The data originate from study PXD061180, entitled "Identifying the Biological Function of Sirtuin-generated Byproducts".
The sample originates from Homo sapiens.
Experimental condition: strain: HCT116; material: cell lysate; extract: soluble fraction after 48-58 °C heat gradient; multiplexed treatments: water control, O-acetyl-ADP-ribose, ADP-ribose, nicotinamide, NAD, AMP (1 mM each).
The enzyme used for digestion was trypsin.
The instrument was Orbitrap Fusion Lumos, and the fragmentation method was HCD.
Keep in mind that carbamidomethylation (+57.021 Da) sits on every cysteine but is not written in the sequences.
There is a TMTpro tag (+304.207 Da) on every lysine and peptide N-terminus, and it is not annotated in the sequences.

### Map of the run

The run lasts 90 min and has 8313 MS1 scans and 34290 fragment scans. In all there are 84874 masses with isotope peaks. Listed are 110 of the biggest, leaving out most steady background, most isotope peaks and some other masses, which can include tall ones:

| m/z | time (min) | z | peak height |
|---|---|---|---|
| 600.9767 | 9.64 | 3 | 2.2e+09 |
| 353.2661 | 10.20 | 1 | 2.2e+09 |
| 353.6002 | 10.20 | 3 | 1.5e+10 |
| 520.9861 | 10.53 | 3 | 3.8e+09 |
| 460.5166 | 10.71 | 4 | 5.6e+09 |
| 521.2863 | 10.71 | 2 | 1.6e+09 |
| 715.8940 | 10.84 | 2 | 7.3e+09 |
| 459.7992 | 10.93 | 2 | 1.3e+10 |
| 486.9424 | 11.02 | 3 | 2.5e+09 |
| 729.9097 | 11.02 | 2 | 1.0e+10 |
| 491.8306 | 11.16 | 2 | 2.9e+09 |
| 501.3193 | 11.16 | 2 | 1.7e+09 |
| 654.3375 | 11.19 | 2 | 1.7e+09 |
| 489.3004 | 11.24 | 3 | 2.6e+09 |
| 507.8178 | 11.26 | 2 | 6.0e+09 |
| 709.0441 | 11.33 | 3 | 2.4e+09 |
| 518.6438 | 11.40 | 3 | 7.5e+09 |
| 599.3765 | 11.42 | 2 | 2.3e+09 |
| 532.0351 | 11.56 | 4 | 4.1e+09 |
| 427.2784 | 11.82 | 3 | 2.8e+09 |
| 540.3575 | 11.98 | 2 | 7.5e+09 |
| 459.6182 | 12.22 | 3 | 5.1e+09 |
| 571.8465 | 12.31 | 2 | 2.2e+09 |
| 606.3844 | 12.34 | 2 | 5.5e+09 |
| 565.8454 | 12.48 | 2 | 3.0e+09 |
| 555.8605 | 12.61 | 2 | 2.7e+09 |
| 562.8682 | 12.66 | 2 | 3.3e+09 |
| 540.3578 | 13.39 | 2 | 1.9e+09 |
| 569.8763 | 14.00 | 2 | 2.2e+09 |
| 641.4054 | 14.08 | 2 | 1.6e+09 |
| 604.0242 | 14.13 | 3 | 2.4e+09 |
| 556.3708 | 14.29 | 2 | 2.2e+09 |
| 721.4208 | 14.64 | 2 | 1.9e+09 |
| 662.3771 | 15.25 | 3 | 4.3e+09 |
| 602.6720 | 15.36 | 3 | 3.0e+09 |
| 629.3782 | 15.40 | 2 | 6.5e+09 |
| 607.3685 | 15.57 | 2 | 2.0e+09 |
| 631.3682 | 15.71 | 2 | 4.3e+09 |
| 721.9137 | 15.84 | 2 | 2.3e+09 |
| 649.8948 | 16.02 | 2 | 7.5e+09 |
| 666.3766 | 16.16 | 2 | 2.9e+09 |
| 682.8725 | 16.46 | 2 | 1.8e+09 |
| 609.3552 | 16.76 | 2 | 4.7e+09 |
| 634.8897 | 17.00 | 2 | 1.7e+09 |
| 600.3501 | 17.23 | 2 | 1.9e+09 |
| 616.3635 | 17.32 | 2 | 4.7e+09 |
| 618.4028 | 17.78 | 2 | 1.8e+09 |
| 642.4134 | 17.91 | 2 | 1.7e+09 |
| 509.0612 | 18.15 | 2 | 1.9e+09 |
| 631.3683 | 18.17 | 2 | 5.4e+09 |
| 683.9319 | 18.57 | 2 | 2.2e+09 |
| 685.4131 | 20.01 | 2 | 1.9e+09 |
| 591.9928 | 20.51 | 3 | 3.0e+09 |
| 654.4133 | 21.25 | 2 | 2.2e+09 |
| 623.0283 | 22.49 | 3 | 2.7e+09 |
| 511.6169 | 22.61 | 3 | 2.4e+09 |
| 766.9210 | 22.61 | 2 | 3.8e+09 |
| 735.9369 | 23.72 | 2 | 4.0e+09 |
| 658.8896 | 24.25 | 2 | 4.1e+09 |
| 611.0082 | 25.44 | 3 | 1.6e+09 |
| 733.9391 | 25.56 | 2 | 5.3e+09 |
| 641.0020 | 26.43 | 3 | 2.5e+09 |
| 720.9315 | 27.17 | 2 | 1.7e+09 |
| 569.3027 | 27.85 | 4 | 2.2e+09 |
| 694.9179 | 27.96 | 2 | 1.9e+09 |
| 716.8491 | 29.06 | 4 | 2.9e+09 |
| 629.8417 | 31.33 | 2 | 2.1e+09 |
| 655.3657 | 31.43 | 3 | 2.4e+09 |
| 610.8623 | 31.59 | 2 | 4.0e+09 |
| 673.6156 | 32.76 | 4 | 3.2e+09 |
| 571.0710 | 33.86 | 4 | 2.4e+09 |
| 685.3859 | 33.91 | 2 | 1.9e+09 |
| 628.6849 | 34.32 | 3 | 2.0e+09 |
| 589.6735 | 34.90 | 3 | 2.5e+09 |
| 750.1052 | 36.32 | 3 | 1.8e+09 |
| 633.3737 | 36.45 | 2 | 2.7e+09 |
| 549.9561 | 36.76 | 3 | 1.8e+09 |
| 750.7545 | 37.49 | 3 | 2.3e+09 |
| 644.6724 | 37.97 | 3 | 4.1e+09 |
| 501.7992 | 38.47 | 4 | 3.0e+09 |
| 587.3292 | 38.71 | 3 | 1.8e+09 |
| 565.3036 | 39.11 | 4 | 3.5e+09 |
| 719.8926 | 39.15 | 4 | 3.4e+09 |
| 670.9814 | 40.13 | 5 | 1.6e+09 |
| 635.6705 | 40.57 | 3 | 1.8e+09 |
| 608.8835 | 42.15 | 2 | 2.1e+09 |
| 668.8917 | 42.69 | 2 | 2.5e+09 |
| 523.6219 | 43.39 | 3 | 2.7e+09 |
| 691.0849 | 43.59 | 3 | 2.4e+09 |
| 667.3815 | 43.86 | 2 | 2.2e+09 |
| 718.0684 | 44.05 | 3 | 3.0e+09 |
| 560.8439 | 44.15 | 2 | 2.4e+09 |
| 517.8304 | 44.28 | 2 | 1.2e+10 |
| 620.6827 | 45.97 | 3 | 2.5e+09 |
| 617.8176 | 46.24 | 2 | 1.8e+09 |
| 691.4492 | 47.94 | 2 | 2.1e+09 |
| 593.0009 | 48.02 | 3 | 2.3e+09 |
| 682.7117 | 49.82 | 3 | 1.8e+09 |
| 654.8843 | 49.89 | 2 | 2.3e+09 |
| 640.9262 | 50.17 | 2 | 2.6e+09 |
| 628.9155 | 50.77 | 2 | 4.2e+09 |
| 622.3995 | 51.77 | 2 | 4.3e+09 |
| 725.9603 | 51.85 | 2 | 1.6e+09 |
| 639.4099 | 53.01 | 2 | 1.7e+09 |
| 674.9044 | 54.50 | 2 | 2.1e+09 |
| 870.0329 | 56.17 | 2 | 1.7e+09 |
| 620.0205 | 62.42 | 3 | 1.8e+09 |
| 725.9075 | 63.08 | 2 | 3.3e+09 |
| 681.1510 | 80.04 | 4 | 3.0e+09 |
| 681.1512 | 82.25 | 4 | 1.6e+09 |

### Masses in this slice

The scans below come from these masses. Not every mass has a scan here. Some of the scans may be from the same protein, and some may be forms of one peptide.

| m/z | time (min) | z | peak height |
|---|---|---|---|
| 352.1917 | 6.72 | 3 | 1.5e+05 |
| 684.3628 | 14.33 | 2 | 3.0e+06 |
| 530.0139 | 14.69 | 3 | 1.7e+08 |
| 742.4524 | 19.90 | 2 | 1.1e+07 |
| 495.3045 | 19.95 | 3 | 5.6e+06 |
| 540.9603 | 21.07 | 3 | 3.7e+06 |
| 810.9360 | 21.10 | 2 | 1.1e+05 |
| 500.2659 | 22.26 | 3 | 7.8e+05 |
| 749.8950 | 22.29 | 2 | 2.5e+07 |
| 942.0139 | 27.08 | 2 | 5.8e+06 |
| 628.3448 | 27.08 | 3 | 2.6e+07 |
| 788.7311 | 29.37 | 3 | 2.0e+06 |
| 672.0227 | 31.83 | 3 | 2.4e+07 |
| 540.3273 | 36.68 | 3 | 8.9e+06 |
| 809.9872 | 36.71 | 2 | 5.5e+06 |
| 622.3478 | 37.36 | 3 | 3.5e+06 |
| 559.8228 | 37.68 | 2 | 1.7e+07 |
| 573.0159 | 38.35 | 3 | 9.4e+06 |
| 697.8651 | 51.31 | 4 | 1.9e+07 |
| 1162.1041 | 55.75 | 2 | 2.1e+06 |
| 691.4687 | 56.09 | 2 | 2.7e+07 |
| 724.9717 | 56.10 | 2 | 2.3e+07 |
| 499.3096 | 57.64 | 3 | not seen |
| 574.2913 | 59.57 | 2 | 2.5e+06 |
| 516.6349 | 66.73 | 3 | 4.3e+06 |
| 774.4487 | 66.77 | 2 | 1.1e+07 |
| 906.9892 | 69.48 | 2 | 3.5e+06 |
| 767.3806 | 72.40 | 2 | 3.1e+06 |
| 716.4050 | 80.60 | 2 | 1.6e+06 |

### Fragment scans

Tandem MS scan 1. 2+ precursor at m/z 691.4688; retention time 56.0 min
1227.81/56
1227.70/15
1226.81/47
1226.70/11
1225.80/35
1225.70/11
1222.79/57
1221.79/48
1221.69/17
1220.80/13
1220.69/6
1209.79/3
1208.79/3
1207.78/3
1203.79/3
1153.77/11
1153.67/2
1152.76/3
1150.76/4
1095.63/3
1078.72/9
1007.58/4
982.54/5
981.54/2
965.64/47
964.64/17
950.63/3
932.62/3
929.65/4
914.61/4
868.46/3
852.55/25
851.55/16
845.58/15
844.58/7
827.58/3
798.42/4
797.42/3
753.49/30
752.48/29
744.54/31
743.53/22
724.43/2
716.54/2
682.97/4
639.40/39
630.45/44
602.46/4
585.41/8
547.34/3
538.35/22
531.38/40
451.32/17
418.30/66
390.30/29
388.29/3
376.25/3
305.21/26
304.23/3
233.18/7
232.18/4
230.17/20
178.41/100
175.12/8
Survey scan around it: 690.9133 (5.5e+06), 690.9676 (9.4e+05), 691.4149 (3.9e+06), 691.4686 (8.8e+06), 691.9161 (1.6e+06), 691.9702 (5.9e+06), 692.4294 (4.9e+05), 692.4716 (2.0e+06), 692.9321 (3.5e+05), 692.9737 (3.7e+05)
Peaks accounted for: intact tag (305.21) | a1 (390.30) | b1 (418.30) | y1 (451.32) | b2 (531.38) | y2 (538.35) | a3 (602.46) | b3 (630.45) | y3 (639.40) | b4 (743.53) | y4 (752.48) | b5 (844.58) | y5 (851.55) | y6 (964.64)
Candidate: ILVITSK (99%)

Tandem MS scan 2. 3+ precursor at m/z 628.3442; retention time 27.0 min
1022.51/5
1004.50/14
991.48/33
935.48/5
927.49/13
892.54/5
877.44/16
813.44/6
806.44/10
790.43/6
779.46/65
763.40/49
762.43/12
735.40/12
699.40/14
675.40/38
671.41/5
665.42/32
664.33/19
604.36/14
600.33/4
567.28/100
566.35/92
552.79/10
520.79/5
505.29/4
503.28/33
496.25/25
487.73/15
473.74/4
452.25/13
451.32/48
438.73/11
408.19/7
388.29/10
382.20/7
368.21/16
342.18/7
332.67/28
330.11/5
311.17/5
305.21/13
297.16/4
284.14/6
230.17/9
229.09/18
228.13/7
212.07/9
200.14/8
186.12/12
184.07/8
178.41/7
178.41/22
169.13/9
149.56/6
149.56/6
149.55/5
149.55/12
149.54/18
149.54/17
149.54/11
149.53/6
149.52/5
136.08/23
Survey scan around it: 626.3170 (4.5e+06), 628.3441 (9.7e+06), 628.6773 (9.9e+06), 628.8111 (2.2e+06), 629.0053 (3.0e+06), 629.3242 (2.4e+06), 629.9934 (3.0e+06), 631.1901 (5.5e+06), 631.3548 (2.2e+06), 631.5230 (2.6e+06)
Peaks accounted for: internal NI-CO (200.14) | internal NI (228.13) | internal NN (229.09) | intact tag (305.21) | internal PVN (311.17) | internal NNI (342.18) | y1 (451.32) | b1 (452.25) | b2-CH4SO (503.28) | y2 (566.35) | b2 (567.28) | b3-CH4SO (600.33) | b3 (664.33) | y3 (665.42) | b4-CH4SO (699.40) | a4 (735.40) | y4-NH3 (762.43) | b4 (763.40) | y4 (779.46) | b5-CH4SO (813.44) | b5 (877.44) | y5 (892.54) | b6-CH4SO (927.49) | b6 (991.48)
Candidate: M(ox)DPVNNINVDK (99%)

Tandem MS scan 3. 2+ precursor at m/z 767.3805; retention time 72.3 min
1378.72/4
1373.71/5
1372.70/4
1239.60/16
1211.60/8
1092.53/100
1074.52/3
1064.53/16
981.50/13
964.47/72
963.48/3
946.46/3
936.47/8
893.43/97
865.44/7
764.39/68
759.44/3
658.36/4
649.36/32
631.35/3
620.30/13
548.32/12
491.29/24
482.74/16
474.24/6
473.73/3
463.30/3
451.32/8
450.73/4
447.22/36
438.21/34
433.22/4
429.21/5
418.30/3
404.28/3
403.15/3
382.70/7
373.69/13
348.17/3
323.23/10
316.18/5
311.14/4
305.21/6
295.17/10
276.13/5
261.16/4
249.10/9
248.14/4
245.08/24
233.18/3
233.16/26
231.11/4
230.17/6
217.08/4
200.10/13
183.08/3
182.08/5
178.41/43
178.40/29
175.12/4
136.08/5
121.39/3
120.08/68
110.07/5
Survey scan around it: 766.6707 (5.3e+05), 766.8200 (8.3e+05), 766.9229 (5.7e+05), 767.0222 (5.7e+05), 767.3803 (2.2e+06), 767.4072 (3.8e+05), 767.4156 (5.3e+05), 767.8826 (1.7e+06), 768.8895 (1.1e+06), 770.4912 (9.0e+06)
Peaks accounted for: imm(F) (120.08) | imm(Y) (136.08) | y1 (182.08) | internal AQ (200.10) | internal TD (217.08) | internal FI-CO (233.16) | internal DE (245.08) | internal QF-CO (248.14) | internal FI (261.16) | internal QF (276.13) | y2 (295.17) | intact tag (305.21) | internal GTDE (403.15) | a1 (463.30) | b1 (491.29) | b2 (548.32) | b3-H2O (631.35) | b3 (649.36) | b4 (764.39) | a5 (865.44) | b5 (893.43) | a6 (936.47) | b6-H2O (946.46) | b6 (964.47) | a7 (1064.53) | b7-H2O (1074.52) | b7 (1092.53) | a8 (1211.60) | b8 (1239.60)
Candidate: WGTDEAQFIY (99%)

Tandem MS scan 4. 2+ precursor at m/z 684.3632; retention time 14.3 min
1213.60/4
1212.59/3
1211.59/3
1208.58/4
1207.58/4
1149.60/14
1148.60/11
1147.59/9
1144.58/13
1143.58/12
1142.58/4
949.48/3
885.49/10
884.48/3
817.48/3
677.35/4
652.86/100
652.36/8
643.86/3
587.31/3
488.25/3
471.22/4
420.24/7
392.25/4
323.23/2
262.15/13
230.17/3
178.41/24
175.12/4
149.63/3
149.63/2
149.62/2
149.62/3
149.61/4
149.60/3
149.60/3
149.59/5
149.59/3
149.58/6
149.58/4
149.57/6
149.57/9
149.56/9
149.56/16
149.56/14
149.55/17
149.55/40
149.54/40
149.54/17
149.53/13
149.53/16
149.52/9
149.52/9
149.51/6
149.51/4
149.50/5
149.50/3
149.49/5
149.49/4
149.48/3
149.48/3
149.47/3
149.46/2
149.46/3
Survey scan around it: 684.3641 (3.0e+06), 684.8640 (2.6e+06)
Peaks accounted for: y1 (175.12) | y2 (262.15) | a1 (392.25) | b1 (420.24) | y4-NH3 (471.22) | y4 (488.25) | y5 (587.31) | a3 (652.36) | y8-CH4SO (884.48)
Candidate: DLM(ox)TVPESR (90%)

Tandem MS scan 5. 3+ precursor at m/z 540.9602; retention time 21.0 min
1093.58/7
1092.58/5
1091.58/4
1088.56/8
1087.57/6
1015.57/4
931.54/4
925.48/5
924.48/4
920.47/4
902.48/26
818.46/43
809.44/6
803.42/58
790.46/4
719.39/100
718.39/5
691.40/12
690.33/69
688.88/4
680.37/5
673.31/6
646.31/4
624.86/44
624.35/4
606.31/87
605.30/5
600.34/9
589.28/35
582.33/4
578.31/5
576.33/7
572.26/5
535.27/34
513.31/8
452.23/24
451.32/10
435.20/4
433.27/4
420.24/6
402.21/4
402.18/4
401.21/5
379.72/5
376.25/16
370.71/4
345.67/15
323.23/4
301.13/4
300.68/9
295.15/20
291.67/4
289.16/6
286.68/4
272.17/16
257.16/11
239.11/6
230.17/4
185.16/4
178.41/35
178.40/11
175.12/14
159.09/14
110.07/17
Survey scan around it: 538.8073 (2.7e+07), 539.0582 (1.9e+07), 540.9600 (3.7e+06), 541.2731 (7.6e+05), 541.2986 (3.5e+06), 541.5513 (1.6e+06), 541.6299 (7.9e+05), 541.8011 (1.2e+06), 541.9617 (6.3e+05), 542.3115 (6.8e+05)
Peaks accounted for: imm(H) (110.07) | y1 (175.12) | internal TH (239.11) | y2 (289.16) | y4^2 (295.15) | internal HY (301.13) | y5^2 (345.67) | y10^3 (401.21) | internal THY (402.18) | y6^2 (402.21) | b1 (420.24) | y3-NH3 (435.20) | y3 (452.23) | b2 (535.27) | y4-NH3 (572.26) | b8-H2O^2 (576.33) | a3 (578.31) | y4 (589.28) | b3 (606.31) | y5-NH3 (673.31) | y5 (690.33) | a4 (691.40) | b4 (719.39) | a5 (790.46) | y6 (803.42) | b5 (818.46) | y7 (902.48) | b6 (931.54) | y8 (1015.57)
Candidate: DDALVITHYNR (99%)

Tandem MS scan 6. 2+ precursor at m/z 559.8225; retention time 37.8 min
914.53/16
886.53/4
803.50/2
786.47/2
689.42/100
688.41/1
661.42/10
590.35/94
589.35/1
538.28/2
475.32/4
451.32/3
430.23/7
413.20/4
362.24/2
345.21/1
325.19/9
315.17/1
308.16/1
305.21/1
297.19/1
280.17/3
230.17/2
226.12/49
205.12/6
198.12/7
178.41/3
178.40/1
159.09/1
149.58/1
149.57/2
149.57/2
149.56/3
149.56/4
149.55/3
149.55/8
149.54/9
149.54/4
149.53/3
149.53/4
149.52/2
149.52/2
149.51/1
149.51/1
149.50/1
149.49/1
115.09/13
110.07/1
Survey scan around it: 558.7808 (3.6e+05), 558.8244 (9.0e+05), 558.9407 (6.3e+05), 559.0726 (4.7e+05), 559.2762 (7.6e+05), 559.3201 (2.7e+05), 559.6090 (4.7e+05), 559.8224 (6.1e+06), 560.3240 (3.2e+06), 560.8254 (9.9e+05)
Peaks accounted for: internal PQ-CO (198.12) | y2 (205.12) | internal PQ (226.12) | intact tag (305.21) | y3-H2O (315.17) | internal VPQ (325.19) | b1 (362.24) | y4-NH3 (413.20) | y4 (430.23) | b2 (475.32) | b3 (590.35) | a4 (661.42) | b4 (689.42) | b5 (786.47) | a6 (886.53) | b6 (914.53)
Candidate: GLDVPQVS (99%)

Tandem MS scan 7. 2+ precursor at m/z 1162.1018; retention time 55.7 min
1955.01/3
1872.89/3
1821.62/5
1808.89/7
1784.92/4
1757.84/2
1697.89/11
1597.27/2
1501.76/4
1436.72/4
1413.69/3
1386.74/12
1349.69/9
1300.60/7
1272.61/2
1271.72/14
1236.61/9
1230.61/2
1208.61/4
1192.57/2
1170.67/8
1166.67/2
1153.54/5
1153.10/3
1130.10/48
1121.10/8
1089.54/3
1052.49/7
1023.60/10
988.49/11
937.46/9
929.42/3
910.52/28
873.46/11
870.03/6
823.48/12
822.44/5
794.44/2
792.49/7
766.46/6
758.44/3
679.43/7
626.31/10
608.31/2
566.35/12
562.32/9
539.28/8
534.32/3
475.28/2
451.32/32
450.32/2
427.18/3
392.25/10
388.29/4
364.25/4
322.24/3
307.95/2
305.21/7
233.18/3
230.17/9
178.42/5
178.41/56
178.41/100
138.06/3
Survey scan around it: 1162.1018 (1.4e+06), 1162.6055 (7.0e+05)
Peaks accounted for: intact tag (305.21) | a1 (364.25) | b1 (392.25) | internal PVDD (427.18) | y1 (451.32) | b2-CH4SO (475.28) | b2 (539.28) | b3-CH4SO (562.32) | y2 (566.35) | b3-H2O (608.31) | b3 (626.31) | y3 (679.43) | b5-CH4SO (758.44) | y4 (766.46) | a5 (794.44) | b5 (822.44) | y5 (823.48) | b6-CH4SO (873.46) | y6 (910.52) | b6 (937.46) | b7-CH4SO (988.49) | y7 (1023.60) | b7 (1052.49) | b8-CH4SO (1089.54) | parent-CH4SO^2 (1130.10) | parent-H2O^2 (1153.10) | b8 (1153.54) | y8 (1170.67) | b9-CH4SO (1236.61) | y9 (1271.72) | a9 (1272.61) | b9 (1300.60) | b10-CH4SO (1349.69) | y10 (1386.74) | b10 (1413.69) | b11-CH4SO (1436.72) | y11 (1501.76) | y13 (1697.89) | b14 (1757.84) | y14 (1784.92) | b15-CH4SO (1808.89) | b15 (1872.89)
Candidate: SM(ox)SPVDDTFISGSLDK (99%)

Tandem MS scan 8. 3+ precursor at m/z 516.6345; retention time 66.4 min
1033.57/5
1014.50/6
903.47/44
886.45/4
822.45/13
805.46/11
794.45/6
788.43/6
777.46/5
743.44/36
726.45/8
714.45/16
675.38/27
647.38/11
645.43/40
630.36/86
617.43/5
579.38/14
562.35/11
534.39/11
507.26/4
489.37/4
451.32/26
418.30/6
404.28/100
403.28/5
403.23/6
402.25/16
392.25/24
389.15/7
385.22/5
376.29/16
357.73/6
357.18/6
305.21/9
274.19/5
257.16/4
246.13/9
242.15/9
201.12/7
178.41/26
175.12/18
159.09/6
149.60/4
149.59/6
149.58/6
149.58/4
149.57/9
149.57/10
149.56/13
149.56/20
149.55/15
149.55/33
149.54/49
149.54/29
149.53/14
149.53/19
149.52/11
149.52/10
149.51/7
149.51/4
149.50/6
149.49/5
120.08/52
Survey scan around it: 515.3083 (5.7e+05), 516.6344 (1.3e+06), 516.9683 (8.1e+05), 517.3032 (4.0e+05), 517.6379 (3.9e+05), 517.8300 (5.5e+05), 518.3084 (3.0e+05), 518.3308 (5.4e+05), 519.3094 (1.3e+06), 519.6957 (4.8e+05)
Peaks accounted for: y1 (175.12) | internal LQ (242.15) | y2-NH3 (257.16) | y2 (274.19) | intact tag (305.21) | internal DIQ (357.18) | a1 (376.29) | y3-NH3 (385.22) | internal CLD (389.15) | y3 (402.25) | b1 (404.28) | a2 (489.37) | y8-H2O^2 (507.26) | a3 (617.43) | y5 (630.36) | b3 (645.43) | y6 (743.44) | a4 (777.46) | b4-NH3 (788.43) | b4 (805.46) | y7-NH3 (886.45) | y7 (903.47) | y8-NH3 (1014.50) | b6 (1033.57)
Candidate: VLQCLDIQVR (99%)

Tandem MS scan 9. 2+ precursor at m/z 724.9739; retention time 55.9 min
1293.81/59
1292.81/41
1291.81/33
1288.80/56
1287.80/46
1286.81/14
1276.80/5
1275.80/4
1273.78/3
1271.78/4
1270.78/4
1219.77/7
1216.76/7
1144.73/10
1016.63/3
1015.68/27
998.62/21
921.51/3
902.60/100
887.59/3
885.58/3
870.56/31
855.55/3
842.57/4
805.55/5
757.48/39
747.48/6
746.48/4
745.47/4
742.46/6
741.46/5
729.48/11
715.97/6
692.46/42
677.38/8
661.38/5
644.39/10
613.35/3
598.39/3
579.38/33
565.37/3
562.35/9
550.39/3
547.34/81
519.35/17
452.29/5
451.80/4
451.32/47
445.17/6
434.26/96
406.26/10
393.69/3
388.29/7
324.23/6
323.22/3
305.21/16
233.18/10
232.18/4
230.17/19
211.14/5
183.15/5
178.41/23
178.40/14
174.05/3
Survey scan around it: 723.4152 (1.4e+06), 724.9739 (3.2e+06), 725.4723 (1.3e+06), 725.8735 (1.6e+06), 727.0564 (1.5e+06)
Peaks accounted for: internal LP-CO (183.15) | internal LP (211.14) | intact tag (305.21) | internal LPI (324.23) | a1 (406.26) | b1 (434.26) | y1 (451.32) | y5^2 (451.80) | internal PILQ (452.29) | a2 (519.35) | b2 (547.34) | y2-NH3 (562.35) | y2 (579.38) | b3 (644.39) | y3 (692.46) | parent-H2O^2 (715.97) | a4 (729.48) | b4 (757.48) | y4 (805.55) | a5 (842.57) | b5 (870.56) | y5-NH3 (885.58) | y5 (902.60) | b6 (998.62) | y6 (1015.68)
Candidate: ELPILQK (98%)

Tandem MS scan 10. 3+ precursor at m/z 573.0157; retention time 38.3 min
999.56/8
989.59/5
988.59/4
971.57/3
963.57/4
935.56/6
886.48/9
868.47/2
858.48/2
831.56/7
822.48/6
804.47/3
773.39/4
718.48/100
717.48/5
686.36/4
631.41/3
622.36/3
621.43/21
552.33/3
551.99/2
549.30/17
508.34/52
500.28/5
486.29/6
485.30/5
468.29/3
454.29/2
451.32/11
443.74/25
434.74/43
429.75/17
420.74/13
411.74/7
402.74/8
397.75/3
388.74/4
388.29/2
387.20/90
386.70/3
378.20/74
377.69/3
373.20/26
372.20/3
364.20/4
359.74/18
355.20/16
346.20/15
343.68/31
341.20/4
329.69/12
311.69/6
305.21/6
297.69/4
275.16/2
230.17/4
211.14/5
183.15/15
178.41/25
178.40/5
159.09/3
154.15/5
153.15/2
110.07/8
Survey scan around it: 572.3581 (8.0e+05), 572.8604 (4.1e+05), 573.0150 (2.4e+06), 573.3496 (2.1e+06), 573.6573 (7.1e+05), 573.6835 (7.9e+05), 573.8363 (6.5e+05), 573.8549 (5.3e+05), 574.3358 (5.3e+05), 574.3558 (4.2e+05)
Peaks accounted for: imm(H) (110.07) | internal IP-CO (183.15) | internal IP (211.14) | intact tag (305.21) | b3^2 (343.68) | y4^2 (359.74) | b4-H2O^2 (378.20) | b4^2 (387.20) | b5-H2O^2 (434.74) | b5^2 (443.74) | y1 (451.32) | b2-CH4SO (485.30) | b6^2 (500.28) | y2 (508.34) | b2 (549.30) | y3 (621.43) | b3-CH4SO (622.36) | b3 (686.36) | y4 (718.48) | b4 (773.39) | b5-CH4SO (822.48) | y5 (831.56) | a5 (858.48) | b5-H2O (868.47) | b5 (886.48) | b6-CH4SO (935.56) | a6 (971.57) | b6 (999.56)
Candidate: PM(ox)HSLIPLGK (98%)

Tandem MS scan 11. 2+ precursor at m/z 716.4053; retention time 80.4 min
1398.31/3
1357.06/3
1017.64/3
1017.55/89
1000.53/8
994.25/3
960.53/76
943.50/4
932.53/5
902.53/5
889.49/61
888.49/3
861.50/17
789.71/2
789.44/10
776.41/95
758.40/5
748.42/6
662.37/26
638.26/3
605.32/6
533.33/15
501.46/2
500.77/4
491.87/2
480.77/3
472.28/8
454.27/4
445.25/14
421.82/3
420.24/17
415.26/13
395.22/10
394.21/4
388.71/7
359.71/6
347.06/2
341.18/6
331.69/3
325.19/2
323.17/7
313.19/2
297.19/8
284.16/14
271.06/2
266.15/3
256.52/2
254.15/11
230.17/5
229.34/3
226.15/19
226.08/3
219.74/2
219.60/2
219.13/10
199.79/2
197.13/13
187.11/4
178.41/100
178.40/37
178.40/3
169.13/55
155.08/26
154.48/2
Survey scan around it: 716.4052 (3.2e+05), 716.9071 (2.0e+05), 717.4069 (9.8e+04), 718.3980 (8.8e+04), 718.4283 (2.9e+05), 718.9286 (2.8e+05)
Peaks accounted for: internal GP (155.08) | internal PV-CO (169.13) | internal VS (187.11) | internal PV (197.13) | y2 (219.13) | internal GPV (254.15) | internal PVS-H2O (266.15) | internal PVS (284.16) | internal AGPV (325.19) | internal GPVS (341.18) | y4 (415.26) | b1 (420.24) | y5-H2O (454.27) | y5 (472.28) | b2 (533.33) | b3 (662.37) | a4 (748.42) | b4-H2O (758.40) | b4 (776.41) | a5 (861.50) | b5 (889.49) | a6 (932.53) | b6-NH3 (943.50) | b6 (960.53) | b7-NH3 (1000.53) | b7 (1017.55)
Candidate: DLENLAGPVSL (99%)

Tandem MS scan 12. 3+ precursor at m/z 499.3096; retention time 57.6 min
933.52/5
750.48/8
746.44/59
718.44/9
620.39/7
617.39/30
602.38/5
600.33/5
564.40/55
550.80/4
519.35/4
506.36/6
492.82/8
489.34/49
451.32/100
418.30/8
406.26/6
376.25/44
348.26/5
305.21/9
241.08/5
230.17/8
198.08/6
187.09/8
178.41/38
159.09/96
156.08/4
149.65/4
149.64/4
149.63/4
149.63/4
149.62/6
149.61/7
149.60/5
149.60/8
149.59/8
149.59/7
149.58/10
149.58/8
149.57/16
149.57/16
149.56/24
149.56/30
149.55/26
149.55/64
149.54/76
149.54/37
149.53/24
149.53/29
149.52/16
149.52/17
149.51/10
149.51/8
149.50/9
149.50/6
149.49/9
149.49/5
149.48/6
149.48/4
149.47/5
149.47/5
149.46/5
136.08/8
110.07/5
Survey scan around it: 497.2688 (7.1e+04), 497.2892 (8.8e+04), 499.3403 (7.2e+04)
Peaks accounted for: imm(W) (159.09) | intact tag (305.21) | a1 (348.26) | b1 (376.25) | y1 (451.32) | b2 (489.34) | y2 (564.40) | b3 (617.39) | a4 (718.44) | b4 (746.44) | y3 (750.48)
Candidate: AIQEWLK (99%)

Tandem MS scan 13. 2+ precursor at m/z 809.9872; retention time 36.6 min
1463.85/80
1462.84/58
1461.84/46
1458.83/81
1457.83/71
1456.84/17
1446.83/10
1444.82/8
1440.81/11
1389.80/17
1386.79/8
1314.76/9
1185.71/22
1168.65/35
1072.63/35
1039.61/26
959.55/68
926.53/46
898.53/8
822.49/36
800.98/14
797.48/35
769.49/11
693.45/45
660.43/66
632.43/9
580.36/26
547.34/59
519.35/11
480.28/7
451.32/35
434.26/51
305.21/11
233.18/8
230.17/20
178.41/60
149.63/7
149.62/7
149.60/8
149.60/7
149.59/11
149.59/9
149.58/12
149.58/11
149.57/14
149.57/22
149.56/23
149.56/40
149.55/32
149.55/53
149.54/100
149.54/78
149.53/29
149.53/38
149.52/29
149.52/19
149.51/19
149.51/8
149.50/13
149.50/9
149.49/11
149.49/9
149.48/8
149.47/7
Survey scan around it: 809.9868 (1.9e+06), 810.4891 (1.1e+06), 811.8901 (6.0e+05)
Peaks accounted for: intact tag (305.21) | b1 (434.26) | y1 (451.32) | y5^2 (480.28) | a2 (519.35) | b2 (547.34) | y2 (580.36) | a3 (632.43) | b3 (660.43) | y3 (693.45) | a4 (769.49) | b4 (797.48) | parent-H2O^2 (800.98) | y4 (822.49) | a5 (898.53) | b5 (926.53) | y5 (959.55) | b6 (1039.61) | y6 (1072.63) | b7 (1168.65) | y7 (1185.71)
Candidate: EIIHELEK (99%)

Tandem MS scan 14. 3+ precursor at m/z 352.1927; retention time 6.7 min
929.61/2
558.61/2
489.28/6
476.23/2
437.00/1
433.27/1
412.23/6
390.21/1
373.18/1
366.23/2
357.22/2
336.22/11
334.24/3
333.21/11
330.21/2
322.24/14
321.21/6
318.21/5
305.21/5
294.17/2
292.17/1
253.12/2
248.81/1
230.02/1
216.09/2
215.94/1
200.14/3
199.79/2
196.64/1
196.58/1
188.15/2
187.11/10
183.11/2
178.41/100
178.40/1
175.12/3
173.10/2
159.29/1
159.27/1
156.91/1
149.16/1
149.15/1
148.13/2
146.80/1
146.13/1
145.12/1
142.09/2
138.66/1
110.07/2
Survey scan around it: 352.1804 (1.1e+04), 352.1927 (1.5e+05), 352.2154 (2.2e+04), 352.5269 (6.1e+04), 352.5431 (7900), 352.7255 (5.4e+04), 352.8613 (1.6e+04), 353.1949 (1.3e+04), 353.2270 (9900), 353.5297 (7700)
Peaks accounted for: none made
Candidate: none found

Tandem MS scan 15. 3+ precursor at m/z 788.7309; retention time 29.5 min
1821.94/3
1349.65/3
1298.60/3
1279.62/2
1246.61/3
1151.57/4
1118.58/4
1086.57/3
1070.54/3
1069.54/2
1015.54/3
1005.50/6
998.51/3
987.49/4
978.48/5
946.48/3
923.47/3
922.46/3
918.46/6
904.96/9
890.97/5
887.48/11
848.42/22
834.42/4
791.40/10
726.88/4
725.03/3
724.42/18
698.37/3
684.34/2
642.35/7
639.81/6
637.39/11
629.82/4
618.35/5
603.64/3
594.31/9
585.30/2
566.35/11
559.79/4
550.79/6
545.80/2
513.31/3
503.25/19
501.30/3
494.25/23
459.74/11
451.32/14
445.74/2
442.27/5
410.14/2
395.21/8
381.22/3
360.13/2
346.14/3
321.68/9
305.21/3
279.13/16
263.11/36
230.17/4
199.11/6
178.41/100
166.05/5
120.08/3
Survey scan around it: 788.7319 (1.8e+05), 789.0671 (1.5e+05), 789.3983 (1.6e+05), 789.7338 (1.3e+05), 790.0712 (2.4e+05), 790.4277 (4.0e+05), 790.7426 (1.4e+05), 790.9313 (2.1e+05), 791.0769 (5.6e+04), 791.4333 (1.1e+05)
Peaks accounted for: imm(F) (120.08) | intact tag (305.21) | b3^2 (321.68) | internal CAQ (360.13) | b4^2 (395.21) | b1 (442.27) | y1 (451.32) | b5^2 (459.74) | b6-H2O^2 (494.25) | b6^2 (503.25) | b2 (513.31) | b7-H2O^2 (550.79) | b7^2 (559.79) | y2 (566.35) | y3 (637.39) | b8^2 (639.81) | b3 (642.35) | y4 (724.42) | y5 (887.48) | b5 (918.46) | b6-H2O (987.49) | y6-NH3 (998.51) | b6 (1005.50) | y6 (1015.54) | y7 (1086.57) | b7 (1118.58) | y8 (1246.61) | b9 (1349.65)
Candidate: HAEFESLCAQYSADK (99%)

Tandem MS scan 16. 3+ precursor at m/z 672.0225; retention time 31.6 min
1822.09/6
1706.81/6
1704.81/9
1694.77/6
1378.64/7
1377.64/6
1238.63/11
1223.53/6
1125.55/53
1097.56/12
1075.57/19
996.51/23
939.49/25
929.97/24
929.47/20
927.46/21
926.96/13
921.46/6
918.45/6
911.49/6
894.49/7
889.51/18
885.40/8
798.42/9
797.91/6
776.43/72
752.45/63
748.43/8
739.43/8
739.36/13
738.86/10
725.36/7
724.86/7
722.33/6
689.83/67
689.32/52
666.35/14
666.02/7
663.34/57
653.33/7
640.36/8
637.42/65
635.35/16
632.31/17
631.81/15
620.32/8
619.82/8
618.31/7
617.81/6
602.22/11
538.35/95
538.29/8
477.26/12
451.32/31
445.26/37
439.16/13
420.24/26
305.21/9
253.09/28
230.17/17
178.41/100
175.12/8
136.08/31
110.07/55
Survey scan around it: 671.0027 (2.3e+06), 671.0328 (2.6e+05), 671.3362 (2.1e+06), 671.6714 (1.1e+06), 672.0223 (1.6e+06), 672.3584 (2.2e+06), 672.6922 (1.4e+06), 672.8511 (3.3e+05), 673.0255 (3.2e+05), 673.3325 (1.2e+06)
Peaks accounted for: imm(H) (110.07) | imm(Y) (136.08) | internal HD (253.09) | intact tag (305.21) | b1 (420.24) | internal GEHD (439.16) | y5^2 (445.26) | y1 (451.32) | b2 (477.26) | y7^2 (538.29) | y2 (538.35) | y8^2 (619.82) | y8^2 M+1 (620.32) | b8^2 (631.81) | b8^2 M+1 (632.31) | a3 (635.35) | y3 (637.42) | b3 (663.34) | parent-H2O^3 (666.02) | parent-NH3^3 (666.35) | b9^2 (689.32) | b9^2 M+1 (689.83) | b10^2 (738.86) | b10^2 M+1 (739.36) | a4 (748.43) | y4 (752.45) | b4 (776.43) | y11^2 (797.91) | y11^2 M+1 (798.42) | y5 (889.51) | a5 (911.49) | b5 (939.49) | b6 (996.51) | y7 (1075.57) | a7 (1097.56) | b7 (1125.55) | y8 (1238.63) | b9 (1377.64) | b9 M+1 (1378.64)
Candidate: DGWLYGEHDVSK (99%)

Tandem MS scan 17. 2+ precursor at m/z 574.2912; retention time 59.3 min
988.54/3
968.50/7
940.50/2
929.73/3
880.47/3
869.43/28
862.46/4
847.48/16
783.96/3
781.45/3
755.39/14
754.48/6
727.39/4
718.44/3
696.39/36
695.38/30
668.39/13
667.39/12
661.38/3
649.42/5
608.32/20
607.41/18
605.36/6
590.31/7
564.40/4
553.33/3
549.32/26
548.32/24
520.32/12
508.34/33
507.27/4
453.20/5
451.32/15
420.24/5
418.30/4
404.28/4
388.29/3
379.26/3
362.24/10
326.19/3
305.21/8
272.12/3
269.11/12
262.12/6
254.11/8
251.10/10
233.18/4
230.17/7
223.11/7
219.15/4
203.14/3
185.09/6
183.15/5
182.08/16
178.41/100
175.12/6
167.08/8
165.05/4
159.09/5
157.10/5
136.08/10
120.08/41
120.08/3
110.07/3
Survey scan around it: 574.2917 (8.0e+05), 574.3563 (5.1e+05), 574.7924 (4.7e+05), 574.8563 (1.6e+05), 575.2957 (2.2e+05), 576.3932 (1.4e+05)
Peaks accounted for: imm(F) (120.08) | imm(Y) (136.08) | imm(W) (159.09) | y1 (182.08) | y2-H2O (251.10) | internal PSS-H2O (254.11) | y2 (269.11) | internal PSS (272.12) | intact tag (305.21) | b1 (362.24) | y4 (453.20) | a2 (520.32) | b2 (548.32) | a3 (667.39) | b3 (695.38)
Candidate: GWFPSSY (95%)

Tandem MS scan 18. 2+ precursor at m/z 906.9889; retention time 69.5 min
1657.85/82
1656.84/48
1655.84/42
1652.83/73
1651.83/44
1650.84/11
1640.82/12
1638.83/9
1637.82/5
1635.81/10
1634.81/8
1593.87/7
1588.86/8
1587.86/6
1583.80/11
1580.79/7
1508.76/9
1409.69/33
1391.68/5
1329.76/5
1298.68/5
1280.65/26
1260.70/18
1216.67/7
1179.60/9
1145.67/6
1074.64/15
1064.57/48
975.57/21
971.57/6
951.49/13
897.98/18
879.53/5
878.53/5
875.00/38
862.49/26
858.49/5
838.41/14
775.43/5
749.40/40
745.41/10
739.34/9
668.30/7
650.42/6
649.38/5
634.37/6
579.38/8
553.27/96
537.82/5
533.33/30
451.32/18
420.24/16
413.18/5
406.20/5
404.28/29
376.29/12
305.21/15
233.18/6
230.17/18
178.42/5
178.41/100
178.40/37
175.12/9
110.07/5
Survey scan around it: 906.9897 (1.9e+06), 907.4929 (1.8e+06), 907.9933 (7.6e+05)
Peaks accounted for: y1 (175.12) | intact tag (305.21) | a1 (376.29) | b1 (404.28) | y4 (406.20) | b2 (533.33) | y5 (553.27) | b3 (634.37) | y6 (668.30) | y7 (739.34) | b4 (749.40) | y8 (838.41) | b5 (862.49) | parent-H2O^2 (897.98) | y9 (951.49) | b6 (975.57) | y10 (1064.57) | b7 (1074.64) | b8 (1145.67) | y11 (1179.60) | b9 (1260.70) | y12 (1280.65) | y13-H2O (1391.68) | y13 (1409.69)
Candidate: VETDIIVADFSSGR (99%)

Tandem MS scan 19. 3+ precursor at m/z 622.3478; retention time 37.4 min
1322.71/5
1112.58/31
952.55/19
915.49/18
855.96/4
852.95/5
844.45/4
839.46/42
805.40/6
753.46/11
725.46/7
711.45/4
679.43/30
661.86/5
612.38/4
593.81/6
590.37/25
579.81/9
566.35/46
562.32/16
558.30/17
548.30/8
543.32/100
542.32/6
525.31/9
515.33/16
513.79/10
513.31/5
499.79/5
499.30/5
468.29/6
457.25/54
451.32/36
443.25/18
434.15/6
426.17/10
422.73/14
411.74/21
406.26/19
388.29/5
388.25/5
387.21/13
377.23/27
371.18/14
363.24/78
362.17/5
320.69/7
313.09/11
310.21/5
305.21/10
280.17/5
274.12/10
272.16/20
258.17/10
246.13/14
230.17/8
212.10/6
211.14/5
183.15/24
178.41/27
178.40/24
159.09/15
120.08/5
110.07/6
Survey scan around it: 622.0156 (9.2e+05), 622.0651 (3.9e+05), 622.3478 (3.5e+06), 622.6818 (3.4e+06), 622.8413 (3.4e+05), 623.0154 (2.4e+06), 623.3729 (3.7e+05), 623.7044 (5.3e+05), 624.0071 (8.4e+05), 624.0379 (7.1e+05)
Peaks accounted for: imm(H) (110.07) | internal PI-CO (183.15) | internal PI (211.14) | internal IC-CO (246.13) | b2^2 (272.16) | internal IC (274.12) | intact tag (305.21) | b3^2 (320.69) | internal PIC (371.18) | b4^2 (377.23) | internal ICL (387.21) | b1 (406.26) | internal CLC (434.15) | y1 (451.32) | b5^2 (457.25) | b6^2 (513.79) | a2 (515.33) | b2-H2O (525.31) | b2 (543.32) | y2 (566.35) | b7^2 (593.81) | a3 (612.38) | y8^2 (661.86) | y3 (679.43) | a4 (725.46) | b4 (753.46) | y4 (839.46) | y5 (952.55) | y6 (1112.58) | y8 (1322.71)
Candidate: THPICLCLDK (99%)

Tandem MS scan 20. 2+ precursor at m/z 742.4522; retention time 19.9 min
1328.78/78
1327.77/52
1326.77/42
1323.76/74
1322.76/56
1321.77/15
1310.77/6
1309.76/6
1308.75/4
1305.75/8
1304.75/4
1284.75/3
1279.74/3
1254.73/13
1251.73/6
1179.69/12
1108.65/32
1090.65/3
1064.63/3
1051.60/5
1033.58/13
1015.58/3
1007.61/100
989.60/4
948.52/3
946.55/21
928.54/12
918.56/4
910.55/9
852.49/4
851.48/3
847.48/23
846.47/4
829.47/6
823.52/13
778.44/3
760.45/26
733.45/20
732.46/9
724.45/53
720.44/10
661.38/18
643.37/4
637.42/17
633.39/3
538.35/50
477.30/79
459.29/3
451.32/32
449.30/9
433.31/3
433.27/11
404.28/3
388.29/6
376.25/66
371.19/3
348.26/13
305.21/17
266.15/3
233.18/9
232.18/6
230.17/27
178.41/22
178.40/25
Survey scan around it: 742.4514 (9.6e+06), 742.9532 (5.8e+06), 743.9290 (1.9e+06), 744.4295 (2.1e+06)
Peaks accounted for: intact tag (305.21) | a1 (348.26) | internal PSVS (371.19) | b1 (376.25) | y1-H2O (433.31) | a2 (449.30) | y1 (451.32) | b2-H2O (459.29) | b2 (477.30) | y2 (538.35) | a4 (633.39) | y3 (637.42) | b4-H2O (643.37) | b4 (661.38) | y4 (724.45) | a5 (732.46) | parent-H2O^2 (733.45) | b5 (760.45) | y5 (823.52) | b6-H2O (829.47) | b6 (847.48) | y6 (910.55) | a7 (918.56) | b7-H2O (928.54) | b7 (946.55) | y7-H2O (989.60) | y7 (1007.61) | b8-H2O (1015.58) | b8 (1033.58) | y8-H2O (1090.65) | y8 (1108.65)
Candidate: ATPSVSVSK (99%)

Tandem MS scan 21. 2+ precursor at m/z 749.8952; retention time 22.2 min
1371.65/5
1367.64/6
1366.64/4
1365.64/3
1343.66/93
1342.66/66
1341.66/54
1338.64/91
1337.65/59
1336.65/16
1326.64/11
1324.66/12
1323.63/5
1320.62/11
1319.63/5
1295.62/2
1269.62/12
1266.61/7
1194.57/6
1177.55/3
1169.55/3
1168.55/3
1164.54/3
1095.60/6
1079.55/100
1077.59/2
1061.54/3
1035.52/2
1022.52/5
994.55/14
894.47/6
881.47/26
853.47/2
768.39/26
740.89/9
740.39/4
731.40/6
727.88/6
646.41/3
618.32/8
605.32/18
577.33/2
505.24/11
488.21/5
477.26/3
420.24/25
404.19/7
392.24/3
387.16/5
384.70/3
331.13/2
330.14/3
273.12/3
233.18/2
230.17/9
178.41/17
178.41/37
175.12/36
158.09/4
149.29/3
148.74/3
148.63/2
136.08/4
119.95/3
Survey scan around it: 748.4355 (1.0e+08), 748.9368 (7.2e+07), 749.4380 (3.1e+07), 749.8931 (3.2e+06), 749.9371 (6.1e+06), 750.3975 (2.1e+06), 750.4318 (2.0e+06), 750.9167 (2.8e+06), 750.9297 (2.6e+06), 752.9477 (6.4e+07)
Peaks accounted for: imm(Y) (136.08) | y1-NH3 (158.09) | y1 (175.12) | y2-NH3 (273.12) | y3-NH3 (330.14) | internal TGGD (331.13) | y4-NH3 (387.16) | y4 (404.19) | b1 (420.24) | b2 (477.26) | y5-NH3 (488.21) | y5 (505.24) | a3 (577.33) | b3 (605.32) | y6 (618.32) | y7 (731.40) | a4 (740.39) | parent-H2O^2 (740.89) | b4 (768.39) | a5 (853.47) | b5 (881.47) | y8 (894.47) | b6 (994.55) | y9 (1022.52) | y10-H2O (1061.54) | b7-H2O (1077.59) | y10 (1079.55) | b7 (1095.60)
Candidate: DGQYLLTGGDR (99%)

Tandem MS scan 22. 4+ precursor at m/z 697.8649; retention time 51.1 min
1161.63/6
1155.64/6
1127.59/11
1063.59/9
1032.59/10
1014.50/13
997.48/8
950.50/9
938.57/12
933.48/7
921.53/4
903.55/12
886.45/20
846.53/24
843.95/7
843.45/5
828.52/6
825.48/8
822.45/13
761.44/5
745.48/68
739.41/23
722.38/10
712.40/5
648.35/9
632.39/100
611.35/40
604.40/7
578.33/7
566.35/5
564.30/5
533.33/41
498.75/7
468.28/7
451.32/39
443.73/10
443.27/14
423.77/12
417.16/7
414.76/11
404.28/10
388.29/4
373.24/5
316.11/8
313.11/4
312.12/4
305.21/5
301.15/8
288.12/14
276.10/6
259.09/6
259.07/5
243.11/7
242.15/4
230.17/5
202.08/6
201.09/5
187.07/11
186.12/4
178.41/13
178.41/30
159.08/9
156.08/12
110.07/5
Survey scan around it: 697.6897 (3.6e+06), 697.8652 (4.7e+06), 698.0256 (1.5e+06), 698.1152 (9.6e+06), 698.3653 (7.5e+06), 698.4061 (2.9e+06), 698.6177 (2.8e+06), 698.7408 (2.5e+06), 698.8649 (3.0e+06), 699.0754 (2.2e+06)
Peaks accounted for: internal TG (159.08) | internal GE (187.07) | internal EA (201.09) | internal SN (202.08) | internal LQ (242.15) | internal EE (259.09) | internal QM(ox) (276.10) | internal TGE (288.12) | internal SNV (301.15) | intact tag (305.21) | internal GEE (316.11) | b1 (404.28) | internal TGEE (417.16) | y4^2 (443.73) | y1 (451.32) | b2 (533.33) | y6^2 (564.30) | a3 (604.40) | y2 (611.35) | b3 (632.39) | y3-NH3 (722.38) | y3 (739.41) | b4 (745.48) | y4-CH4SO (822.45) | b5-H2O (828.52) | b5 (846.53) | y4 (886.45) | b6 (903.55) | y5-CH4SO (950.50) | y5-NH3 (997.48) | y5 (1014.50) | b7 (1032.59) | y6-CH4SO (1063.59) | y6 (1127.59) | b8 (1161.63)
Candidate: VEVITGEEAESNVLQM(ox)QCK (99%)

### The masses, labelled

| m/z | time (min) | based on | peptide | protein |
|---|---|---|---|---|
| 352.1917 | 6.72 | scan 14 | no label | - |
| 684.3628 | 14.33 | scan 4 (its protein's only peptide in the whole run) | DLM(ox)TVPESR | SETX (rests on one peptide) |
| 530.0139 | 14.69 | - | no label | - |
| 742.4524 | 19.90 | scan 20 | ATPSVSVSK | LRBA |
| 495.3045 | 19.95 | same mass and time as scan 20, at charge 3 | ATPSVSVSK | LRBA |
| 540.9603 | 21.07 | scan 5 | DDALVITHYNR | ZPR1 |
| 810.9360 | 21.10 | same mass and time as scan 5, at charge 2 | DDALVITHYNR | ZPR1 |
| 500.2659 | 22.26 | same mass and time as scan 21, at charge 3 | DGQYLLTGGDR | LRBA |
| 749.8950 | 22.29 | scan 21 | DGQYLLTGGDR | LRBA |
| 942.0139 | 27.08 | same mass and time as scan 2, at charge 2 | M(ox)DPVNNINVDK | LRBA |
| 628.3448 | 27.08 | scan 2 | M(ox)DPVNNINVDK | LRBA |
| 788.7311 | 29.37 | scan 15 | HAEFESLCAQYSADK | LRBA |
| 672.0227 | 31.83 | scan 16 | DGWLYGEHDVSK | BAIAP2L1 |
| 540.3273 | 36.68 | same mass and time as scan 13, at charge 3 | EIIHELEK | BAIAP2L1 |
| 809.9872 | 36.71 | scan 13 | EIIHELEK | BAIAP2L1 |
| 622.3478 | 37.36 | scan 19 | THPICLCLDK | BLTP3A |
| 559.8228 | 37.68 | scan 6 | GLDVPQVS | EIF4A3 |
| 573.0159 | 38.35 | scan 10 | PM(ox)HSLIPLGK | LRBA |
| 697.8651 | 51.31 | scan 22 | VEVITGEEAESNVLQM(ox)QCK | RANBP3 |
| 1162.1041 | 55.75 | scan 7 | SM(ox)SPVDDTFISGSLDK | WDR82 |
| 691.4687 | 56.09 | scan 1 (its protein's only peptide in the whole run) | ILVITSK | DNAJA4 (or a close relative) (rests on one peptide) |
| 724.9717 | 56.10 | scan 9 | ELPILQK | BLTP3A |
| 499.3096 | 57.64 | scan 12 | AIQEWLK | TKFC |
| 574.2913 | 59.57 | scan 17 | GWFPSSY | BAIAP2L1 |
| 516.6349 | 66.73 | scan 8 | VLQCLDIQVR | EIF4A3 |
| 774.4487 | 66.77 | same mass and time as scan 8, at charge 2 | VLQCLDIQVR | EIF4A3 |
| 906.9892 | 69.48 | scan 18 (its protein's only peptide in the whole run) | VETDIIVADFSSGR | HSDL1 (rests on one peptide) |
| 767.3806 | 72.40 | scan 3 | WGTDEAQFIY | ANXA6 |
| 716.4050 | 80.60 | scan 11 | DLENLAGPVSL | LRBA |

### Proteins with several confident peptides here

- Scans 2, 10, 11, 15, 20 and 21: 6 peptides of Lipopolysaccharide-responsive and beige-like anchor protein (LRBA, P50851). These scans cover residues 239-249, 1474-1483, 1666-1674, 1914-1928, 2070-2080 and 2790-2800 of its 2863 residues.
- Scans 6 and 8: 2 peptides of Eukaryotic initiation factor 4A-III (EIF4A3, P38919). These scans cover residues 96-105 and 340-347 of its 411 residues.
- Scans 9 and 19: 2 peptides of Bridge-like lipid transfer protein family member 3A (BLTP3A, Q6BDS2). These scans cover residues 77-86 and 1402-1408 of its 1440 residues.
- Scans 13, 16 and 17: 3 peptides of BAR/IMD domain-containing adapter protein 2-like 1 (BAIAP2L1, Q9UHR4). These scans cover residues 99-106, 376-387 and 390-396 of its 511 residues.